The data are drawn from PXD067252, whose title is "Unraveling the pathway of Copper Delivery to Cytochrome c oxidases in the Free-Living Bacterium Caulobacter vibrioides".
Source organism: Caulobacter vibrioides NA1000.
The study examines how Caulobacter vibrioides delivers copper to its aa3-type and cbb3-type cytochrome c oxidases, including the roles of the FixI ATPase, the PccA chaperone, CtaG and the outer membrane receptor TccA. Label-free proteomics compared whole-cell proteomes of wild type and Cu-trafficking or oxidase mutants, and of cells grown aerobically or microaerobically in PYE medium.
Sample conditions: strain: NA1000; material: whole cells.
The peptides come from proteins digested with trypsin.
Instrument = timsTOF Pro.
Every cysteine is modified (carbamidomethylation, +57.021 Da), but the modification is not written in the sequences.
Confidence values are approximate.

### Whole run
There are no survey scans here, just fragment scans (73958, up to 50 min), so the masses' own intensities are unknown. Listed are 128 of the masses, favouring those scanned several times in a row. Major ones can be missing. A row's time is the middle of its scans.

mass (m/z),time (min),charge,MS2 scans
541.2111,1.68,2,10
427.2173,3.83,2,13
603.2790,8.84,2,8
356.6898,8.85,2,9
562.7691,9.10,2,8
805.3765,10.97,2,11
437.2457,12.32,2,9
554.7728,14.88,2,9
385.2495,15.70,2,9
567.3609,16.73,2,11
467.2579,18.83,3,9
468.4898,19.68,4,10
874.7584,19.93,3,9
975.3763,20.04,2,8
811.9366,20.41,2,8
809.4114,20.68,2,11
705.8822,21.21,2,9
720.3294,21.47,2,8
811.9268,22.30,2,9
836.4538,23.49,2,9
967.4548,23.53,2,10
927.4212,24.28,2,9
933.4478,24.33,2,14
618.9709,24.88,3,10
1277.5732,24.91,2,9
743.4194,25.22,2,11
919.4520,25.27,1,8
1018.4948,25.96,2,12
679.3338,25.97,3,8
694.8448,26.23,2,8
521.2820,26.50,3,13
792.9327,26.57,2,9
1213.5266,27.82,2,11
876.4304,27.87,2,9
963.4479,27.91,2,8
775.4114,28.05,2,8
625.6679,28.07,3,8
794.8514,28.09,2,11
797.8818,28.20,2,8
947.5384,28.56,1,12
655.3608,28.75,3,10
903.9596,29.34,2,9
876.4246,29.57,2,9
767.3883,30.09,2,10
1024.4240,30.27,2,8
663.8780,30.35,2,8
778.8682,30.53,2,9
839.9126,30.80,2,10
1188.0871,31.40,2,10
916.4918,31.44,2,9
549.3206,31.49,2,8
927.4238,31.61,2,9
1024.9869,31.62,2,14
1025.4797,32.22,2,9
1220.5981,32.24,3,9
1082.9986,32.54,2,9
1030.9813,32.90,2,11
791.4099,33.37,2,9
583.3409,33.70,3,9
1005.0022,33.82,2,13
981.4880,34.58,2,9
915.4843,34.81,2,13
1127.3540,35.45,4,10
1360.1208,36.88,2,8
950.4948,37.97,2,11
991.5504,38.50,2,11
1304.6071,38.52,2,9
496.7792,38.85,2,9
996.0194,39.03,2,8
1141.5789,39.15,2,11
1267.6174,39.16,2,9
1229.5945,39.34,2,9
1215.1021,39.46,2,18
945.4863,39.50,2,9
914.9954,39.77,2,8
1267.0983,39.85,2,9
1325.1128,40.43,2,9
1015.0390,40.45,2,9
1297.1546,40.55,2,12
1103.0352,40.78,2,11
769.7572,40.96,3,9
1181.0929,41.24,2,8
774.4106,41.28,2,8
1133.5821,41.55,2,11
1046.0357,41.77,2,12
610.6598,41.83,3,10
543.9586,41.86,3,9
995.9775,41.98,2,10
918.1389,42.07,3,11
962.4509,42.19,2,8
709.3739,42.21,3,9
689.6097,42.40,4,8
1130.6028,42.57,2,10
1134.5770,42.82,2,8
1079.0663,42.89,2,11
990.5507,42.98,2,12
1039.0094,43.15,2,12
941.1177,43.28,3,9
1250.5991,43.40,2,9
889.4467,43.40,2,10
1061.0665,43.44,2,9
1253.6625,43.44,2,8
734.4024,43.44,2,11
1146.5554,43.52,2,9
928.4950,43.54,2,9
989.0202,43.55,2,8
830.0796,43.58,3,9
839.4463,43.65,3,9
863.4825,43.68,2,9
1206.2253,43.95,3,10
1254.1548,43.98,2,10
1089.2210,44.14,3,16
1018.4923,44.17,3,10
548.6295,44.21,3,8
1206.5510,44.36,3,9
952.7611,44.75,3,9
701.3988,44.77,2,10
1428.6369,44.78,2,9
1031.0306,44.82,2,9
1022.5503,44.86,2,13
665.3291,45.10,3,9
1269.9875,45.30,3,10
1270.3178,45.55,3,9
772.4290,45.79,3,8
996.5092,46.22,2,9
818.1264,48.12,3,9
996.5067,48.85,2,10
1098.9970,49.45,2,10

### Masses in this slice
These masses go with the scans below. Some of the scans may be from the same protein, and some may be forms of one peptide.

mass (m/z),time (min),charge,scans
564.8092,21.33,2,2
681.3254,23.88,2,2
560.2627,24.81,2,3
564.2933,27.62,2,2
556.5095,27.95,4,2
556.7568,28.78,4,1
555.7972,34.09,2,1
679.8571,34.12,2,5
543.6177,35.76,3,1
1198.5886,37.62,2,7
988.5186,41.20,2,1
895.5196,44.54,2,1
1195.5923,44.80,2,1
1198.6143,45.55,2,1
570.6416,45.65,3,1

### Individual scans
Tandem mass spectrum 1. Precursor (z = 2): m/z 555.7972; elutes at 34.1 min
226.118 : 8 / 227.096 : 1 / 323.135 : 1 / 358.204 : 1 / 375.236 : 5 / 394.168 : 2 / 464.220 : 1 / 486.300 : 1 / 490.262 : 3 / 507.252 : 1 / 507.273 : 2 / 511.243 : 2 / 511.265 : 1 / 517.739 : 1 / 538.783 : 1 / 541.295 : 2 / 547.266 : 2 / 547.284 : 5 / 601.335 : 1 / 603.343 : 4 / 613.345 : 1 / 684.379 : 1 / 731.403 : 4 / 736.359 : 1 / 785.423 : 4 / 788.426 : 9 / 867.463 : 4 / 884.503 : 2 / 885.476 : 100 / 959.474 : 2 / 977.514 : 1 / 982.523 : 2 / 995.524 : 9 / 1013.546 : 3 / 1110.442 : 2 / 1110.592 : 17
First choice: PQPGGALDSLR
Posterior probability: 99%
Other candidates: n/a
Protein: Anthranilate synthase component 1 (trpE, A0A0H3C9J6)
Ion assignments: 226.118: b2+, 358.204: y3-NH3+, 375.236: y3+, 490.262: y4+, 507.273: y10++, 547.284: parent-NH3++, 603.343: y5+, 731.403: y7+, 736.359: b8+, 788.426: y8+, 867.463: y9-H2O+, 885.476: y9+, 995.524: y10-H2O+, 1013.546: y10+, 1110.592: parent+

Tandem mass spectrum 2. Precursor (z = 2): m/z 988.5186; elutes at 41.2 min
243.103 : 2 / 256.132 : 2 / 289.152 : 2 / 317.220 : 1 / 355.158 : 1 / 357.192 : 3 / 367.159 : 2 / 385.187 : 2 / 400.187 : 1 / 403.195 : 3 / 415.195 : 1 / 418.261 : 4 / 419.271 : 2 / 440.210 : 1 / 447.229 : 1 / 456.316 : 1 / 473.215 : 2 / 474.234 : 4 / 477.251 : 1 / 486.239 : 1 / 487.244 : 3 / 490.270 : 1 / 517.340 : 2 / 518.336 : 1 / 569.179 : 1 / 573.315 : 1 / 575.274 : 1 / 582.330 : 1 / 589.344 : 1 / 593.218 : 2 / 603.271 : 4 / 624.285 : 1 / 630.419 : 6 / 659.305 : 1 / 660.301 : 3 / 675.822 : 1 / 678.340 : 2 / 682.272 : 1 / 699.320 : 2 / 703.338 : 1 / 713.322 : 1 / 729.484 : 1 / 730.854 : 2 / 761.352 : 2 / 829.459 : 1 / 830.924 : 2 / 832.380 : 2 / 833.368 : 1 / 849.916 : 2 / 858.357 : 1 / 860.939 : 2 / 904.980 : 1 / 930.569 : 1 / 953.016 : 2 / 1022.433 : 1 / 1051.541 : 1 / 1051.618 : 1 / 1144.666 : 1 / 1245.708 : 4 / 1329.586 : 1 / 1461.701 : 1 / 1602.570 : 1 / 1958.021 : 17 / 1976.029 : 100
First choice: unknown

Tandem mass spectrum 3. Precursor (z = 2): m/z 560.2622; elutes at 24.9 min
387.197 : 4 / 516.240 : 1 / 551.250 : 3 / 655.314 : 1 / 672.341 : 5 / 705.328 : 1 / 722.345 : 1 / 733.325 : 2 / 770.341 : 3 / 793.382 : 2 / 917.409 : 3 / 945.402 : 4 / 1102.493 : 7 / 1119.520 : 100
First choice: no confident match

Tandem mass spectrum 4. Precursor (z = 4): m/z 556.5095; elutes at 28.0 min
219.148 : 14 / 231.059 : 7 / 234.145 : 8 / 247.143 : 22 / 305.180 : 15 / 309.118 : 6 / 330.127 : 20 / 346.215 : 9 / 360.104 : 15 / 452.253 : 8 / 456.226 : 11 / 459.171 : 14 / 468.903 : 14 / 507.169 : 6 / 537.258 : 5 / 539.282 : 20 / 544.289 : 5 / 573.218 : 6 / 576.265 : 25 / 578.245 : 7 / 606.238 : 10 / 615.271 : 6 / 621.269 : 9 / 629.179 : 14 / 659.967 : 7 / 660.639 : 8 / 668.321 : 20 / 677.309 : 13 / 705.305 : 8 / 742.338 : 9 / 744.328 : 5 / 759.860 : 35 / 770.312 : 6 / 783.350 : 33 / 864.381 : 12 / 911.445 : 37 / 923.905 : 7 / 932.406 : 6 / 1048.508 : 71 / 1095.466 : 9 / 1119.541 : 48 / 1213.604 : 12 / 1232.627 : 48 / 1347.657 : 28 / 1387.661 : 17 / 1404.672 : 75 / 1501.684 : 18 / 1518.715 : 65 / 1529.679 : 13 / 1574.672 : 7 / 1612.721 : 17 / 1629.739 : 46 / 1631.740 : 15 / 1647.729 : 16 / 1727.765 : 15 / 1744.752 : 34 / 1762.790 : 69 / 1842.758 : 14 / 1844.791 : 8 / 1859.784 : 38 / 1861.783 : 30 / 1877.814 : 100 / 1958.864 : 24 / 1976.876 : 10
First choice: FVVDDENGDLAHKDESFASK
Posterior probability: 99%
Other candidates: n/a
Protein: Beta-barrel assembly machine (BAM) protein BamF (bamF, A0A0H3C6G4)
Ion assignments: 219.148: a2+, 231.059: internal-DD, 234.145: y2+, 247.143: b2+, 305.180: y3+, 330.127: internal-VDD, 346.215: b3+, 360.104: internal-DDE, 452.253: y4+, 456.226: y8++, 459.171: internal-VDDE, 539.282: y5+, 576.265: b5+, 668.321: y6+, 677.309: a6+, 705.305: b6+, 759.860: y14++, 783.350: y7+, 911.445: y8+, 1048.508: y9+, 1119.541: y10+, 1232.627: y11+, 1347.657: y12+, 1387.661: y13-NH3+, 1404.672: y13+, 1501.684: y14-NH3+, 1518.715: y14+, 1629.739: y15-H2O+, 1762.790: y16+, 1859.784: y17-H2O+, 1877.814: y17+, 1958.864: y18-H2O+, 1976.876: y18+

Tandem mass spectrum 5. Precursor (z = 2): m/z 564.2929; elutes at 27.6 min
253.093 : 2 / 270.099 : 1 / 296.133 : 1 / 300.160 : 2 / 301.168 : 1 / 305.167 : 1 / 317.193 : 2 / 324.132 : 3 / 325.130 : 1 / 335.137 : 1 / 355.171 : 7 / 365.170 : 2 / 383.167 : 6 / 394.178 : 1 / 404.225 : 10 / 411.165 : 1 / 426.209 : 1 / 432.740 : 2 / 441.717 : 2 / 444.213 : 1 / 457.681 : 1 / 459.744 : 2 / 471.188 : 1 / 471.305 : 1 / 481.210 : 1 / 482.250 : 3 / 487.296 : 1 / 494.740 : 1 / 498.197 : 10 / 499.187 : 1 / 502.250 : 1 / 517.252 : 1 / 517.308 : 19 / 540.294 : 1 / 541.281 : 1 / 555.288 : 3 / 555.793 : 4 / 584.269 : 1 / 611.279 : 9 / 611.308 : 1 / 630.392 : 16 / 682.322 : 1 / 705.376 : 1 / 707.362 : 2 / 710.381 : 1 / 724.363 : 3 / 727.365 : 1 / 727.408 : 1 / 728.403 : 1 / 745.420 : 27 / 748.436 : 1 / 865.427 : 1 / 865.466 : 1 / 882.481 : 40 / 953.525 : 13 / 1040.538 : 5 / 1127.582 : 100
First choice: SSAHDLLSAAR
Posterior probability: 99%
Other candidates: n/a
Protein: histidine kinase (CCNA_03675, A0A0H3CCT3)
Ion assignments: 253.093: internal-HD, 296.133: internal-SAH, 317.193: y3+, 324.132: internal-AHD, 355.171: a4+, 383.167: b4+, 404.225: y4+, 411.165: internal-SAHD, 432.740: y8-H2O++, 441.717: b9++, 498.197: b5+, 517.308: y5+, 555.288: parent-H2O++, 611.279: b6+, 630.392: y6+, 724.363: b7+, 727.408: y7-H2O+, 728.403: y7-NH3+, 745.420: y7+, 882.481: y8+, 953.525: y9+, 1040.538: y10+, 1127.582: parent+

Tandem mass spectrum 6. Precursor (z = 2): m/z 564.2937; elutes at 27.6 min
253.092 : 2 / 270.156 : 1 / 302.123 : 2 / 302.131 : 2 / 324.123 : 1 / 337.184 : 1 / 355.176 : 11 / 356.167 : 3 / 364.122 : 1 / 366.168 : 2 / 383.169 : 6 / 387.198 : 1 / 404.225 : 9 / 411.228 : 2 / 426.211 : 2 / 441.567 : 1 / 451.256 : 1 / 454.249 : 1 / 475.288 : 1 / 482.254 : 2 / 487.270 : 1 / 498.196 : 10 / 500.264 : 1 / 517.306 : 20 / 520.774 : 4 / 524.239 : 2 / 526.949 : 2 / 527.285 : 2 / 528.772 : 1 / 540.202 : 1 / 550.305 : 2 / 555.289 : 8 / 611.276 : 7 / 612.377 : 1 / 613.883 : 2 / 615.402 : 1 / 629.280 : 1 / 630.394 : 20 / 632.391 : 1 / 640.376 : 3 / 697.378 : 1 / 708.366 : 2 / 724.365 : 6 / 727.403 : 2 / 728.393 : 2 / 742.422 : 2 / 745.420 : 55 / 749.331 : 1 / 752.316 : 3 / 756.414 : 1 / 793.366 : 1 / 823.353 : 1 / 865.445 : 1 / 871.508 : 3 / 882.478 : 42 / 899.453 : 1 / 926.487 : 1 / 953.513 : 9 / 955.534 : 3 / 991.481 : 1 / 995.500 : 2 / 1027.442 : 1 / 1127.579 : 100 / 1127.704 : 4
The same precursor as scan 5 and at about the same time. The peaks in common include scan 5's b6+, b7+, y4+, y5+, y6+, y7+, y8+ and y9+.
First choice: SSAHDLLSAAR
Posterior probability: 99%
Other candidates: n/a
Protein: histidine kinase (CCNA_03675, A0A0H3CCT3)
Ion assignments: 253.092: internal-HD, 383.169: b4+, 387.198: y4-NH3+, 404.225: y4+, 498.196: b5+, 517.306: y5+, 520.774: y10++, 555.289: parent-H2O++, 611.276: b6+, 612.377: y6-H2O+, 630.394: y6+, 724.365: b7+, 727.403: y7-H2O+, 728.393: y7-NH3+, 745.420: y7+, 865.445: y8-NH3+, 882.478: y8+, 953.513: y9+, 1127.579: parent+

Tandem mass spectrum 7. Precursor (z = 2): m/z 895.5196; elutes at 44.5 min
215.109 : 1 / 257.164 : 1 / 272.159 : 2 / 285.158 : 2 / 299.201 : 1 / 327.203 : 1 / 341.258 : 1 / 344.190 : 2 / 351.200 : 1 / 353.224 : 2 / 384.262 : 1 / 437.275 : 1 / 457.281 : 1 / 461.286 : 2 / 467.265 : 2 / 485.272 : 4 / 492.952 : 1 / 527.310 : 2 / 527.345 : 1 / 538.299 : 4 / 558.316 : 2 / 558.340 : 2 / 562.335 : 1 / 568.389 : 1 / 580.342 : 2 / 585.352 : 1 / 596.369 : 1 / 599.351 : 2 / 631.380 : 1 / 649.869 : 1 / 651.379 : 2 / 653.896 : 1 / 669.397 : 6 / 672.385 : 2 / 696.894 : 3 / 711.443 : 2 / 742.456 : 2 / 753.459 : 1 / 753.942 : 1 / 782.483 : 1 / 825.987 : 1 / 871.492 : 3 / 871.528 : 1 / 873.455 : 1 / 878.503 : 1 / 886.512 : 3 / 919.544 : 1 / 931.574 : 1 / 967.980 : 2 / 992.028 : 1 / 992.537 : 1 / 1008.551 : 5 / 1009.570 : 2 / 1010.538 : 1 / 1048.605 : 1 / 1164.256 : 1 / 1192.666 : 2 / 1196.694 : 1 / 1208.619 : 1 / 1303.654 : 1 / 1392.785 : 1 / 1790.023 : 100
First choice: AAAALSLALHELAVNAVR
Posterior probability: 99%
Other candidates: n/a
Protein: histidine kinase (CCNA_03675, A0A0H3CCT3)
Ion assignments: 257.164: y2-NH3+, 272.159: internal-ALS, 285.158: b4+, 327.203: internal-AAAL, 467.265: b6-H2O+, 485.272: b6+, 558.340: y5+, 580.342: b7-H2O+, 651.379: b8-H2O+, 669.397: b8+, 696.894: y13++, 742.456: y7+, 782.483: b9+, 871.492: y8+, 886.512: parent-H2O++, 919.544: b10+, 1008.551: y9+, 1192.666: y11+, 1392.785: y13+, 1790.023: parent+

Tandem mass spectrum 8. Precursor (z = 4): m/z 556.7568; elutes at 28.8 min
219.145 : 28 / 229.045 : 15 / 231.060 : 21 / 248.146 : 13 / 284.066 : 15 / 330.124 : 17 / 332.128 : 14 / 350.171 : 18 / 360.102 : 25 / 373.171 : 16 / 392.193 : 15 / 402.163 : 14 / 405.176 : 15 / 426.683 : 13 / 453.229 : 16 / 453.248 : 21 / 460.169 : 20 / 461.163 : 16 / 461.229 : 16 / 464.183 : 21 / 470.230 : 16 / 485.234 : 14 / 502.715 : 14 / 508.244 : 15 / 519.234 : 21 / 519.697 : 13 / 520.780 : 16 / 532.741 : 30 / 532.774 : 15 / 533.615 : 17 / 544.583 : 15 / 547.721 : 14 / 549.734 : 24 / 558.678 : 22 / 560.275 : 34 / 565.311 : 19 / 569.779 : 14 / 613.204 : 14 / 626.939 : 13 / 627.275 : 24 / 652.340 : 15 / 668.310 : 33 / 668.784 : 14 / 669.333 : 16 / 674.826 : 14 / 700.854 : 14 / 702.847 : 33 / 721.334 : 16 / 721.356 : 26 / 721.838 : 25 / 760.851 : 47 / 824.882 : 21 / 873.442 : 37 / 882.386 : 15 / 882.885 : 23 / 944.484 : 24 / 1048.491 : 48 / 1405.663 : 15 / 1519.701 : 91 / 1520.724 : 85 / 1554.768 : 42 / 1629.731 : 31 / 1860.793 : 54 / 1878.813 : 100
First choice: FVVDDEN[Deamidated]GDLAHKDESFASK
Posterior probability: 25%
Other candidates: n/a
Protein: Beta-barrel assembly machine (BAM) protein BamF (bamF, A0A0H3C6G4), if the peptide is right
Ion assignments: 350.171: y9+++, 360.102: internal-DDE, 373.171: internal-KDE, 560.275: y10++, 626.939: y17+++, 627.275: y17+++ M+1, 702.847: y13++, 721.334: b13++, 721.838: b13++ M+1, 824.882: y15++, 882.386: y16++, 882.885: y16++ M+1, 1048.491: y9+, 1519.701: y14+, 1860.793: y17-H2O+, 1878.813: y17+

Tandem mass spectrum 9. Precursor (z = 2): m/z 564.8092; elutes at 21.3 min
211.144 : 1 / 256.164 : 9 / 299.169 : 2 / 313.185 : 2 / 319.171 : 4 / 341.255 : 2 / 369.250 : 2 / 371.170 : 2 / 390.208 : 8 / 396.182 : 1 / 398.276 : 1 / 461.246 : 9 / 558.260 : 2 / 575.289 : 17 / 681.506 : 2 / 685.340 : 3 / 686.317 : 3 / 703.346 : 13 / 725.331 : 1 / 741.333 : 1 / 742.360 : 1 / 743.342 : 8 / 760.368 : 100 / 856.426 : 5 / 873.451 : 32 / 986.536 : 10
First choice: AALIGQNAASGR
Posterior probability: 65%
Other candidates: AALLGQNAASGR (confidence 35%)
These differ only by I and L, which have the same mass.
Protein: Beta-barrel assembly machine (BAM) protein BamF (bamF, A0A0H3C6G4)
Ion assignments (top candidate): 256.164: b3+, 299.169: internal-IGQ, 319.171: y3+, 341.255: a4+, 369.250: b4+, 371.170: internal-GQNA, 390.208: y4+, 461.246: y5+, 558.260: y6-NH3+, 575.289: y6+, 685.340: y7-H2O+, 686.317: y7-NH3+, 703.346: y7+, 742.360: y8-H2O+, 743.342: y8-NH3+, 760.368: y8+, 856.426: y9-NH3+, 873.451: y9+, 986.536: y10+

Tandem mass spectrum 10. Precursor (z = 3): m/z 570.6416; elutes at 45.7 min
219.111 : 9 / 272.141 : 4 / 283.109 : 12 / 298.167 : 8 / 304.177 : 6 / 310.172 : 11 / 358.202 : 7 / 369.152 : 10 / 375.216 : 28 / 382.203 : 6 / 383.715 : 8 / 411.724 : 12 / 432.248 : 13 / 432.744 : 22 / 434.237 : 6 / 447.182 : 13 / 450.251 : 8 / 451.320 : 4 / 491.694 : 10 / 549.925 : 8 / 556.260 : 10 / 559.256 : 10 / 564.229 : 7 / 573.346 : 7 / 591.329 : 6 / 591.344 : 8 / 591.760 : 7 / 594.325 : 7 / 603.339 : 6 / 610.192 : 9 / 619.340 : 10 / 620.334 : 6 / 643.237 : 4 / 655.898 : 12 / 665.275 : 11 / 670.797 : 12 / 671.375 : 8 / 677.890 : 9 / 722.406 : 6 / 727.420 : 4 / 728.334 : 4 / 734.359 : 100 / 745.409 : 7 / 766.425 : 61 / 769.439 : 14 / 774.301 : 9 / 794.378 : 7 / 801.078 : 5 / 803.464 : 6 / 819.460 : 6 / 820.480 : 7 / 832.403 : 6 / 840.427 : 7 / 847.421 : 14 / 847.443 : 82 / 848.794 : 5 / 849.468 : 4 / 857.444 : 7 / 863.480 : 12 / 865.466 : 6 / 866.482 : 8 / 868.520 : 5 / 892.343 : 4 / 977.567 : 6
First choice: FRAPFDLPPFALYR
Posterior probability: 90%
Other candidates: n/a
Protein: Anthranilate synthase component 1 (trpE, A0A0H3C9J6)
Ion assignments: 219.111: internal-FA, 304.177: b2+, 310.172: b5++, 375.216: b3+, 383.715: y6++, 432.248: y7++, 434.237: y3-NH3+, 591.344: a5+, 619.340: b5+, 734.359: b6+, 766.425: y6+, 847.443: b7+, 863.480: y7+

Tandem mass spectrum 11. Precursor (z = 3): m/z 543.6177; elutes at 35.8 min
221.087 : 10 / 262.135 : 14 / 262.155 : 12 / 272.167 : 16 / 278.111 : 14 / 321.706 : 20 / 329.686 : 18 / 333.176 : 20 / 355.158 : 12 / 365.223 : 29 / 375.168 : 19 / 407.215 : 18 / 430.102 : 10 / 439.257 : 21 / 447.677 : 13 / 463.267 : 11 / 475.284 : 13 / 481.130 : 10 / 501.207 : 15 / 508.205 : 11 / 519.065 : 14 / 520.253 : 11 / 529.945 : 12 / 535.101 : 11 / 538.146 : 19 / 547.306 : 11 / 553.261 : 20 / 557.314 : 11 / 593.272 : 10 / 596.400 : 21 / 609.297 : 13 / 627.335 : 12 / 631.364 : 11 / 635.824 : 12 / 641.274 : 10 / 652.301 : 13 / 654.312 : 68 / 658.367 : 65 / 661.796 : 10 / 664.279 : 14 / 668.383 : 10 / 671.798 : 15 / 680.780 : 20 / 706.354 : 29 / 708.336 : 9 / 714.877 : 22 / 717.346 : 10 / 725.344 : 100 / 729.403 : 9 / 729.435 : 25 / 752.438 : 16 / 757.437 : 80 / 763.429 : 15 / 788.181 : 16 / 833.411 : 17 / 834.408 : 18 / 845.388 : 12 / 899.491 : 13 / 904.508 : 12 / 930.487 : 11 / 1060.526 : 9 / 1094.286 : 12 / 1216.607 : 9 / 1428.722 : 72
First choice: SIGRPFVFATGYADK
Posterior probability: 99%
Other candidates: n/a
Protein: histidine kinase (CCNA_03675, A0A0H3CCT3)
Ion assignments: 262.135: y2+, 329.686: b6++, 333.176: y3+, 553.261: y5+, 654.312: y6+, 658.367: b6+, 706.354: y13-NH3++, 714.877: y13++, 725.344: y7+, 729.435: a7+, 757.437: b7+, 904.508: b8+, 1428.722: y13+

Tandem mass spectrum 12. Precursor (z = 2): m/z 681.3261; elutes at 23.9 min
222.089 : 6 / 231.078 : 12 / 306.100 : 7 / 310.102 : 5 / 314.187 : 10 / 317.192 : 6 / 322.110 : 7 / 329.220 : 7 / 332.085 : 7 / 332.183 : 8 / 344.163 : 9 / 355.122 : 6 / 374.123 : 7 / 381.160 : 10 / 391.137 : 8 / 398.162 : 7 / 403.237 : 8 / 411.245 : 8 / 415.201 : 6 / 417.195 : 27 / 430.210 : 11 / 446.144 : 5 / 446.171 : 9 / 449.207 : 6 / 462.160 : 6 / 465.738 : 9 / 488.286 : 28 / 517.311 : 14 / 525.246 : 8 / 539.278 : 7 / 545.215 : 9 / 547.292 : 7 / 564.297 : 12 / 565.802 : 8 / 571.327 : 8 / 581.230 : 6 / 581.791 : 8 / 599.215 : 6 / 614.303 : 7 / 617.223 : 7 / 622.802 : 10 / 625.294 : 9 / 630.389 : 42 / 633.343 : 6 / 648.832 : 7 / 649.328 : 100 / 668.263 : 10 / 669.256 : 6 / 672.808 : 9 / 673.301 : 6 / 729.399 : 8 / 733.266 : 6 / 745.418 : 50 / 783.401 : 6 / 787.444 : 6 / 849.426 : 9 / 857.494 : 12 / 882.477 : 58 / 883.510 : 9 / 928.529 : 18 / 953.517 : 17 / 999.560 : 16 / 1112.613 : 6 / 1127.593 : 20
Against scan 6, this peptide measures about 234.06 Da heavier. Shared peaks include that scan's y5+, y6+, y7+, y8+ and y9+. Shifted by that mass: that scan's b4+ to 617.223 (b6+ here).
First choice: SM[Oxidation]SSAHDLLSAAR
Posterior probability: 99%
Other candidates: n/a
Protein: histidine kinase (CCNA_03675, A0A0H3CCT3)
Ion assignments: 317.192: y3+, 322.110: b3+, 462.160: b5-H2O+, 517.311: y5+, 564.297: y11++, 599.215: b6-H2O+, 617.223: b6+, 630.389: y6+, 649.328: parent-CH4SO++, 668.263: b7-CH4SO+, 672.808: parent-NH3++, 745.418: y7+, 882.477: y8+, 953.517: y9+, 1127.593: y11+

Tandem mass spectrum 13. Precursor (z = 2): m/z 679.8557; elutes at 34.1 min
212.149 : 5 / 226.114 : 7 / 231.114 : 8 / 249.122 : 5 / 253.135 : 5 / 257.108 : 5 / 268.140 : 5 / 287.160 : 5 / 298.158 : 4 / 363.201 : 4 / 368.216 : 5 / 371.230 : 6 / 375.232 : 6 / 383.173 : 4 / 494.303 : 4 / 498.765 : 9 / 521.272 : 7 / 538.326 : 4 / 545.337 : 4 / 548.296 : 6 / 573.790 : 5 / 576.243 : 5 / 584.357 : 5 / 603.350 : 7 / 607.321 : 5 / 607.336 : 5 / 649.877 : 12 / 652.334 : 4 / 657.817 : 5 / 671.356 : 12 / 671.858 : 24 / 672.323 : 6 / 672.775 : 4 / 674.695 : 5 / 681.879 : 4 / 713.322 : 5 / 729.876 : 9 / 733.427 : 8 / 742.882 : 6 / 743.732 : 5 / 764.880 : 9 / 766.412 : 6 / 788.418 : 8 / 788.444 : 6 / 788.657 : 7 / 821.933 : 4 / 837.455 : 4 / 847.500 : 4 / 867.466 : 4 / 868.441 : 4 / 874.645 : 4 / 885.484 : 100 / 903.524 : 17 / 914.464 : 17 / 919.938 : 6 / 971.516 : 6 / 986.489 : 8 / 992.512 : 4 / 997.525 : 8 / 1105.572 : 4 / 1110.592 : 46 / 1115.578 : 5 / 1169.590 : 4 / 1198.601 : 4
Relative to scan 1, the neutral mass is about 248.12 Da heavier. Shared peaks include that scan's y3+, y5+, y8+ and y9+.
First choice: FTPQPGGALDSLR
Posterior probability: 90%
Other candidates: n/a
Protein: Anthranilate synthase component 1 (trpE, A0A0H3C9J6)
Ion assignments: 231.114: b2-H2O+, 249.122: b2+, 375.232: y3+, 498.765: y10-NH3++, 603.350: y5+, 671.356: parent-NH3++, 788.418: y8+, 867.466: y9-H2O+, 868.441: y9-NH3+, 885.484: y9+, 1110.592: y11+

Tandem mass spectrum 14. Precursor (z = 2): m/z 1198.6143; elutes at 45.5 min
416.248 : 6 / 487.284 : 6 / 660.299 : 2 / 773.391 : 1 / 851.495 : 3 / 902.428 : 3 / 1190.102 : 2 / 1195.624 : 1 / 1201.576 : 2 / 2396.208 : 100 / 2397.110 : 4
First choice: TPEGGFALEWLETGGPPAVAPATK
Posterior probability: 90%
Other candidates: n/a
Protein: histidine kinase (CCNA_03675, A0A0H3CCT3)
Ion assignments: 416.248: y4+, 487.284: y5+, 660.299: b7+, 773.391: b8+, 851.495: y9+, 902.428: b9+, 1190.102: parent-NH3++, 1195.624: y13+, 1201.576: b11+, 2396.208: parent+

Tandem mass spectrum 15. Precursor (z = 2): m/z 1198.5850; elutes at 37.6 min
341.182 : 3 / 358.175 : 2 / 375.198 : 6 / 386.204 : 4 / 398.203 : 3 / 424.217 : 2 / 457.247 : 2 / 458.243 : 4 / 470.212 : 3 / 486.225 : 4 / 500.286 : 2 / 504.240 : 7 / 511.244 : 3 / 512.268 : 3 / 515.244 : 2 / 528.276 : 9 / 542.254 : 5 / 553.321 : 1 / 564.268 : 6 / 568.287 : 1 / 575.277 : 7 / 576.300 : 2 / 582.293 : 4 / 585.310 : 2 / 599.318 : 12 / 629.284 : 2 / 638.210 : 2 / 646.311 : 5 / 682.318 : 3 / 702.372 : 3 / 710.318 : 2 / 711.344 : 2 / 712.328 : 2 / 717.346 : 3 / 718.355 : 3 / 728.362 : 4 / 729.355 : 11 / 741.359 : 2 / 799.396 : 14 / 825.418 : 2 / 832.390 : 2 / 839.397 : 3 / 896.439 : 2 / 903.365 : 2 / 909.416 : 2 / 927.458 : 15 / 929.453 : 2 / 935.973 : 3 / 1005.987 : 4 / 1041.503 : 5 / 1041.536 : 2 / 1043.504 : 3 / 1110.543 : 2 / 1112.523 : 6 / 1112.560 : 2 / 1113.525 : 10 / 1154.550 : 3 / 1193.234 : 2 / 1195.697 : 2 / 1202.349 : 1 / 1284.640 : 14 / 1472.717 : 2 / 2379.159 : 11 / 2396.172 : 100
First choice: TNVAAAAEAGANAPLEIDAAAEEAR
Posterior probability: 99%
Other candidates: n/a
Protein: Beta-barrel assembly machine (BAM) protein BamF (bamF, A0A0H3C6G4)
Ion assignments: 358.175: y3-NH3+, 375.198: y3+, 386.204: b4+, 457.247: b5+, 486.225: y4-H2O+, 500.286: a6+, 504.240: y4+, 511.244: b6-NH3+, 528.276: b6+, 575.277: y5+, 582.293: b7-NH3+, 599.318: b7+, 629.284: y6-NH3+, 646.311: y6+, 711.344: b8-NH3+, 717.346: y7+, 728.362: b8+, 799.396: b9+, 832.390: y8+, 839.397: b10-NH3+, 927.458: b11+, 1005.987: y21++, 1041.503: b12+, 1112.523: b13+, 1284.640: y12+, 2396.172: parent+

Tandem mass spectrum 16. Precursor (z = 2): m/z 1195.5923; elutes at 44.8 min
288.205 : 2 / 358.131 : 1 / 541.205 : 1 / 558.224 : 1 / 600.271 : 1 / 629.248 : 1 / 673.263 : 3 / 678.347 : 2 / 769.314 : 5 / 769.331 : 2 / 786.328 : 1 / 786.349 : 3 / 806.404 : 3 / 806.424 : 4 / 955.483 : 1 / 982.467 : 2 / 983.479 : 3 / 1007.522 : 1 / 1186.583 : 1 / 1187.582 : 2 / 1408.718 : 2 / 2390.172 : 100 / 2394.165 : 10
First choice: WEGNADLPVPAYATVGAAGFDLR
Posterior probability: 90%
Other candidates: n/a
Protein: Deoxyuridine 5'-triphosphate nucleotidohydrolase (dut, B8GVZ0)
Ion assignments: 288.205: y2+, 541.205: b5-NH3+, 558.224: b5+, 673.263: b6+, 678.347: y6+, 769.314: b7-NH3+, 786.349: b7+, 806.424: y8+, 982.467: b9+, 1186.583: parent-H2O++, 1408.718: y14+

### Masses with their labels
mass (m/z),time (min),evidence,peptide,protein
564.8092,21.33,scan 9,AALIGQNAASGR (I or L uncertain),bamF
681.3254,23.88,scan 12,SM[Oxidation]SSAHDLLSAAR,histidine kinase (A0A0H3CCT3)
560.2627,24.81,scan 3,no label,-
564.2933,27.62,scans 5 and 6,SSAHDLLSAAR,histidine kinase (A0A0H3CCT3)
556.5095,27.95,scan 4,FVVDDENGDLAHKDESFASK,bamF
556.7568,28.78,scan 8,FVVDDEN[Deamidated]GDLAHKDESFASK (only a guess),"bamF, if the peptide is right"
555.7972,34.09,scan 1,PQPGGALDSLR,trpE
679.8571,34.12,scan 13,FTPQPGGALDSLR,trpE
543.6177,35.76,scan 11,SIGRPFVFATGYADK,histidine kinase (A0A0H3CCT3)
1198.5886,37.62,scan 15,TNVAAAAEAGANAPLEIDAAAEEAR,bamF
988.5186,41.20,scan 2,no label,-
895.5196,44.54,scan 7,AAAALSLALHELAVNAVR,histidine kinase (A0A0H3CCT3)
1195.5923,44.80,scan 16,WEGNADLPVPAYATVGAAGFDLR,dut
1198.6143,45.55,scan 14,TPEGGFALEWLETGGPPAVAPATK,histidine kinase (A0A0H3CCT3)
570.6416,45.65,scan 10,FRAPFDLPPFALYR,trpE

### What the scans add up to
- Scans 1, 10 and 13: 3 peptides of Anthranilate synthase component 1 (trpE, A0A0H3C9J6). These scans cover residues 93-105 and 256-269 of its 513 residues.
- Scans 4, 9 and 15: 3 peptides of Beta-barrel assembly machine (BAM) protein BamF (bamF, A0A0H3C6G4). These scans cover residues 77-88, 110-129 and 140-164 of its 189 residues. Scan 8 may belong here too.
- Scans 5, 6, 7, 11, 12 and 14: 5 peptides of histidine kinase (CCNA_03675, A0A0H3CCT3). These scans cover residues 321-333, 368-385, 403-426 and 567-581 of its 612 residues.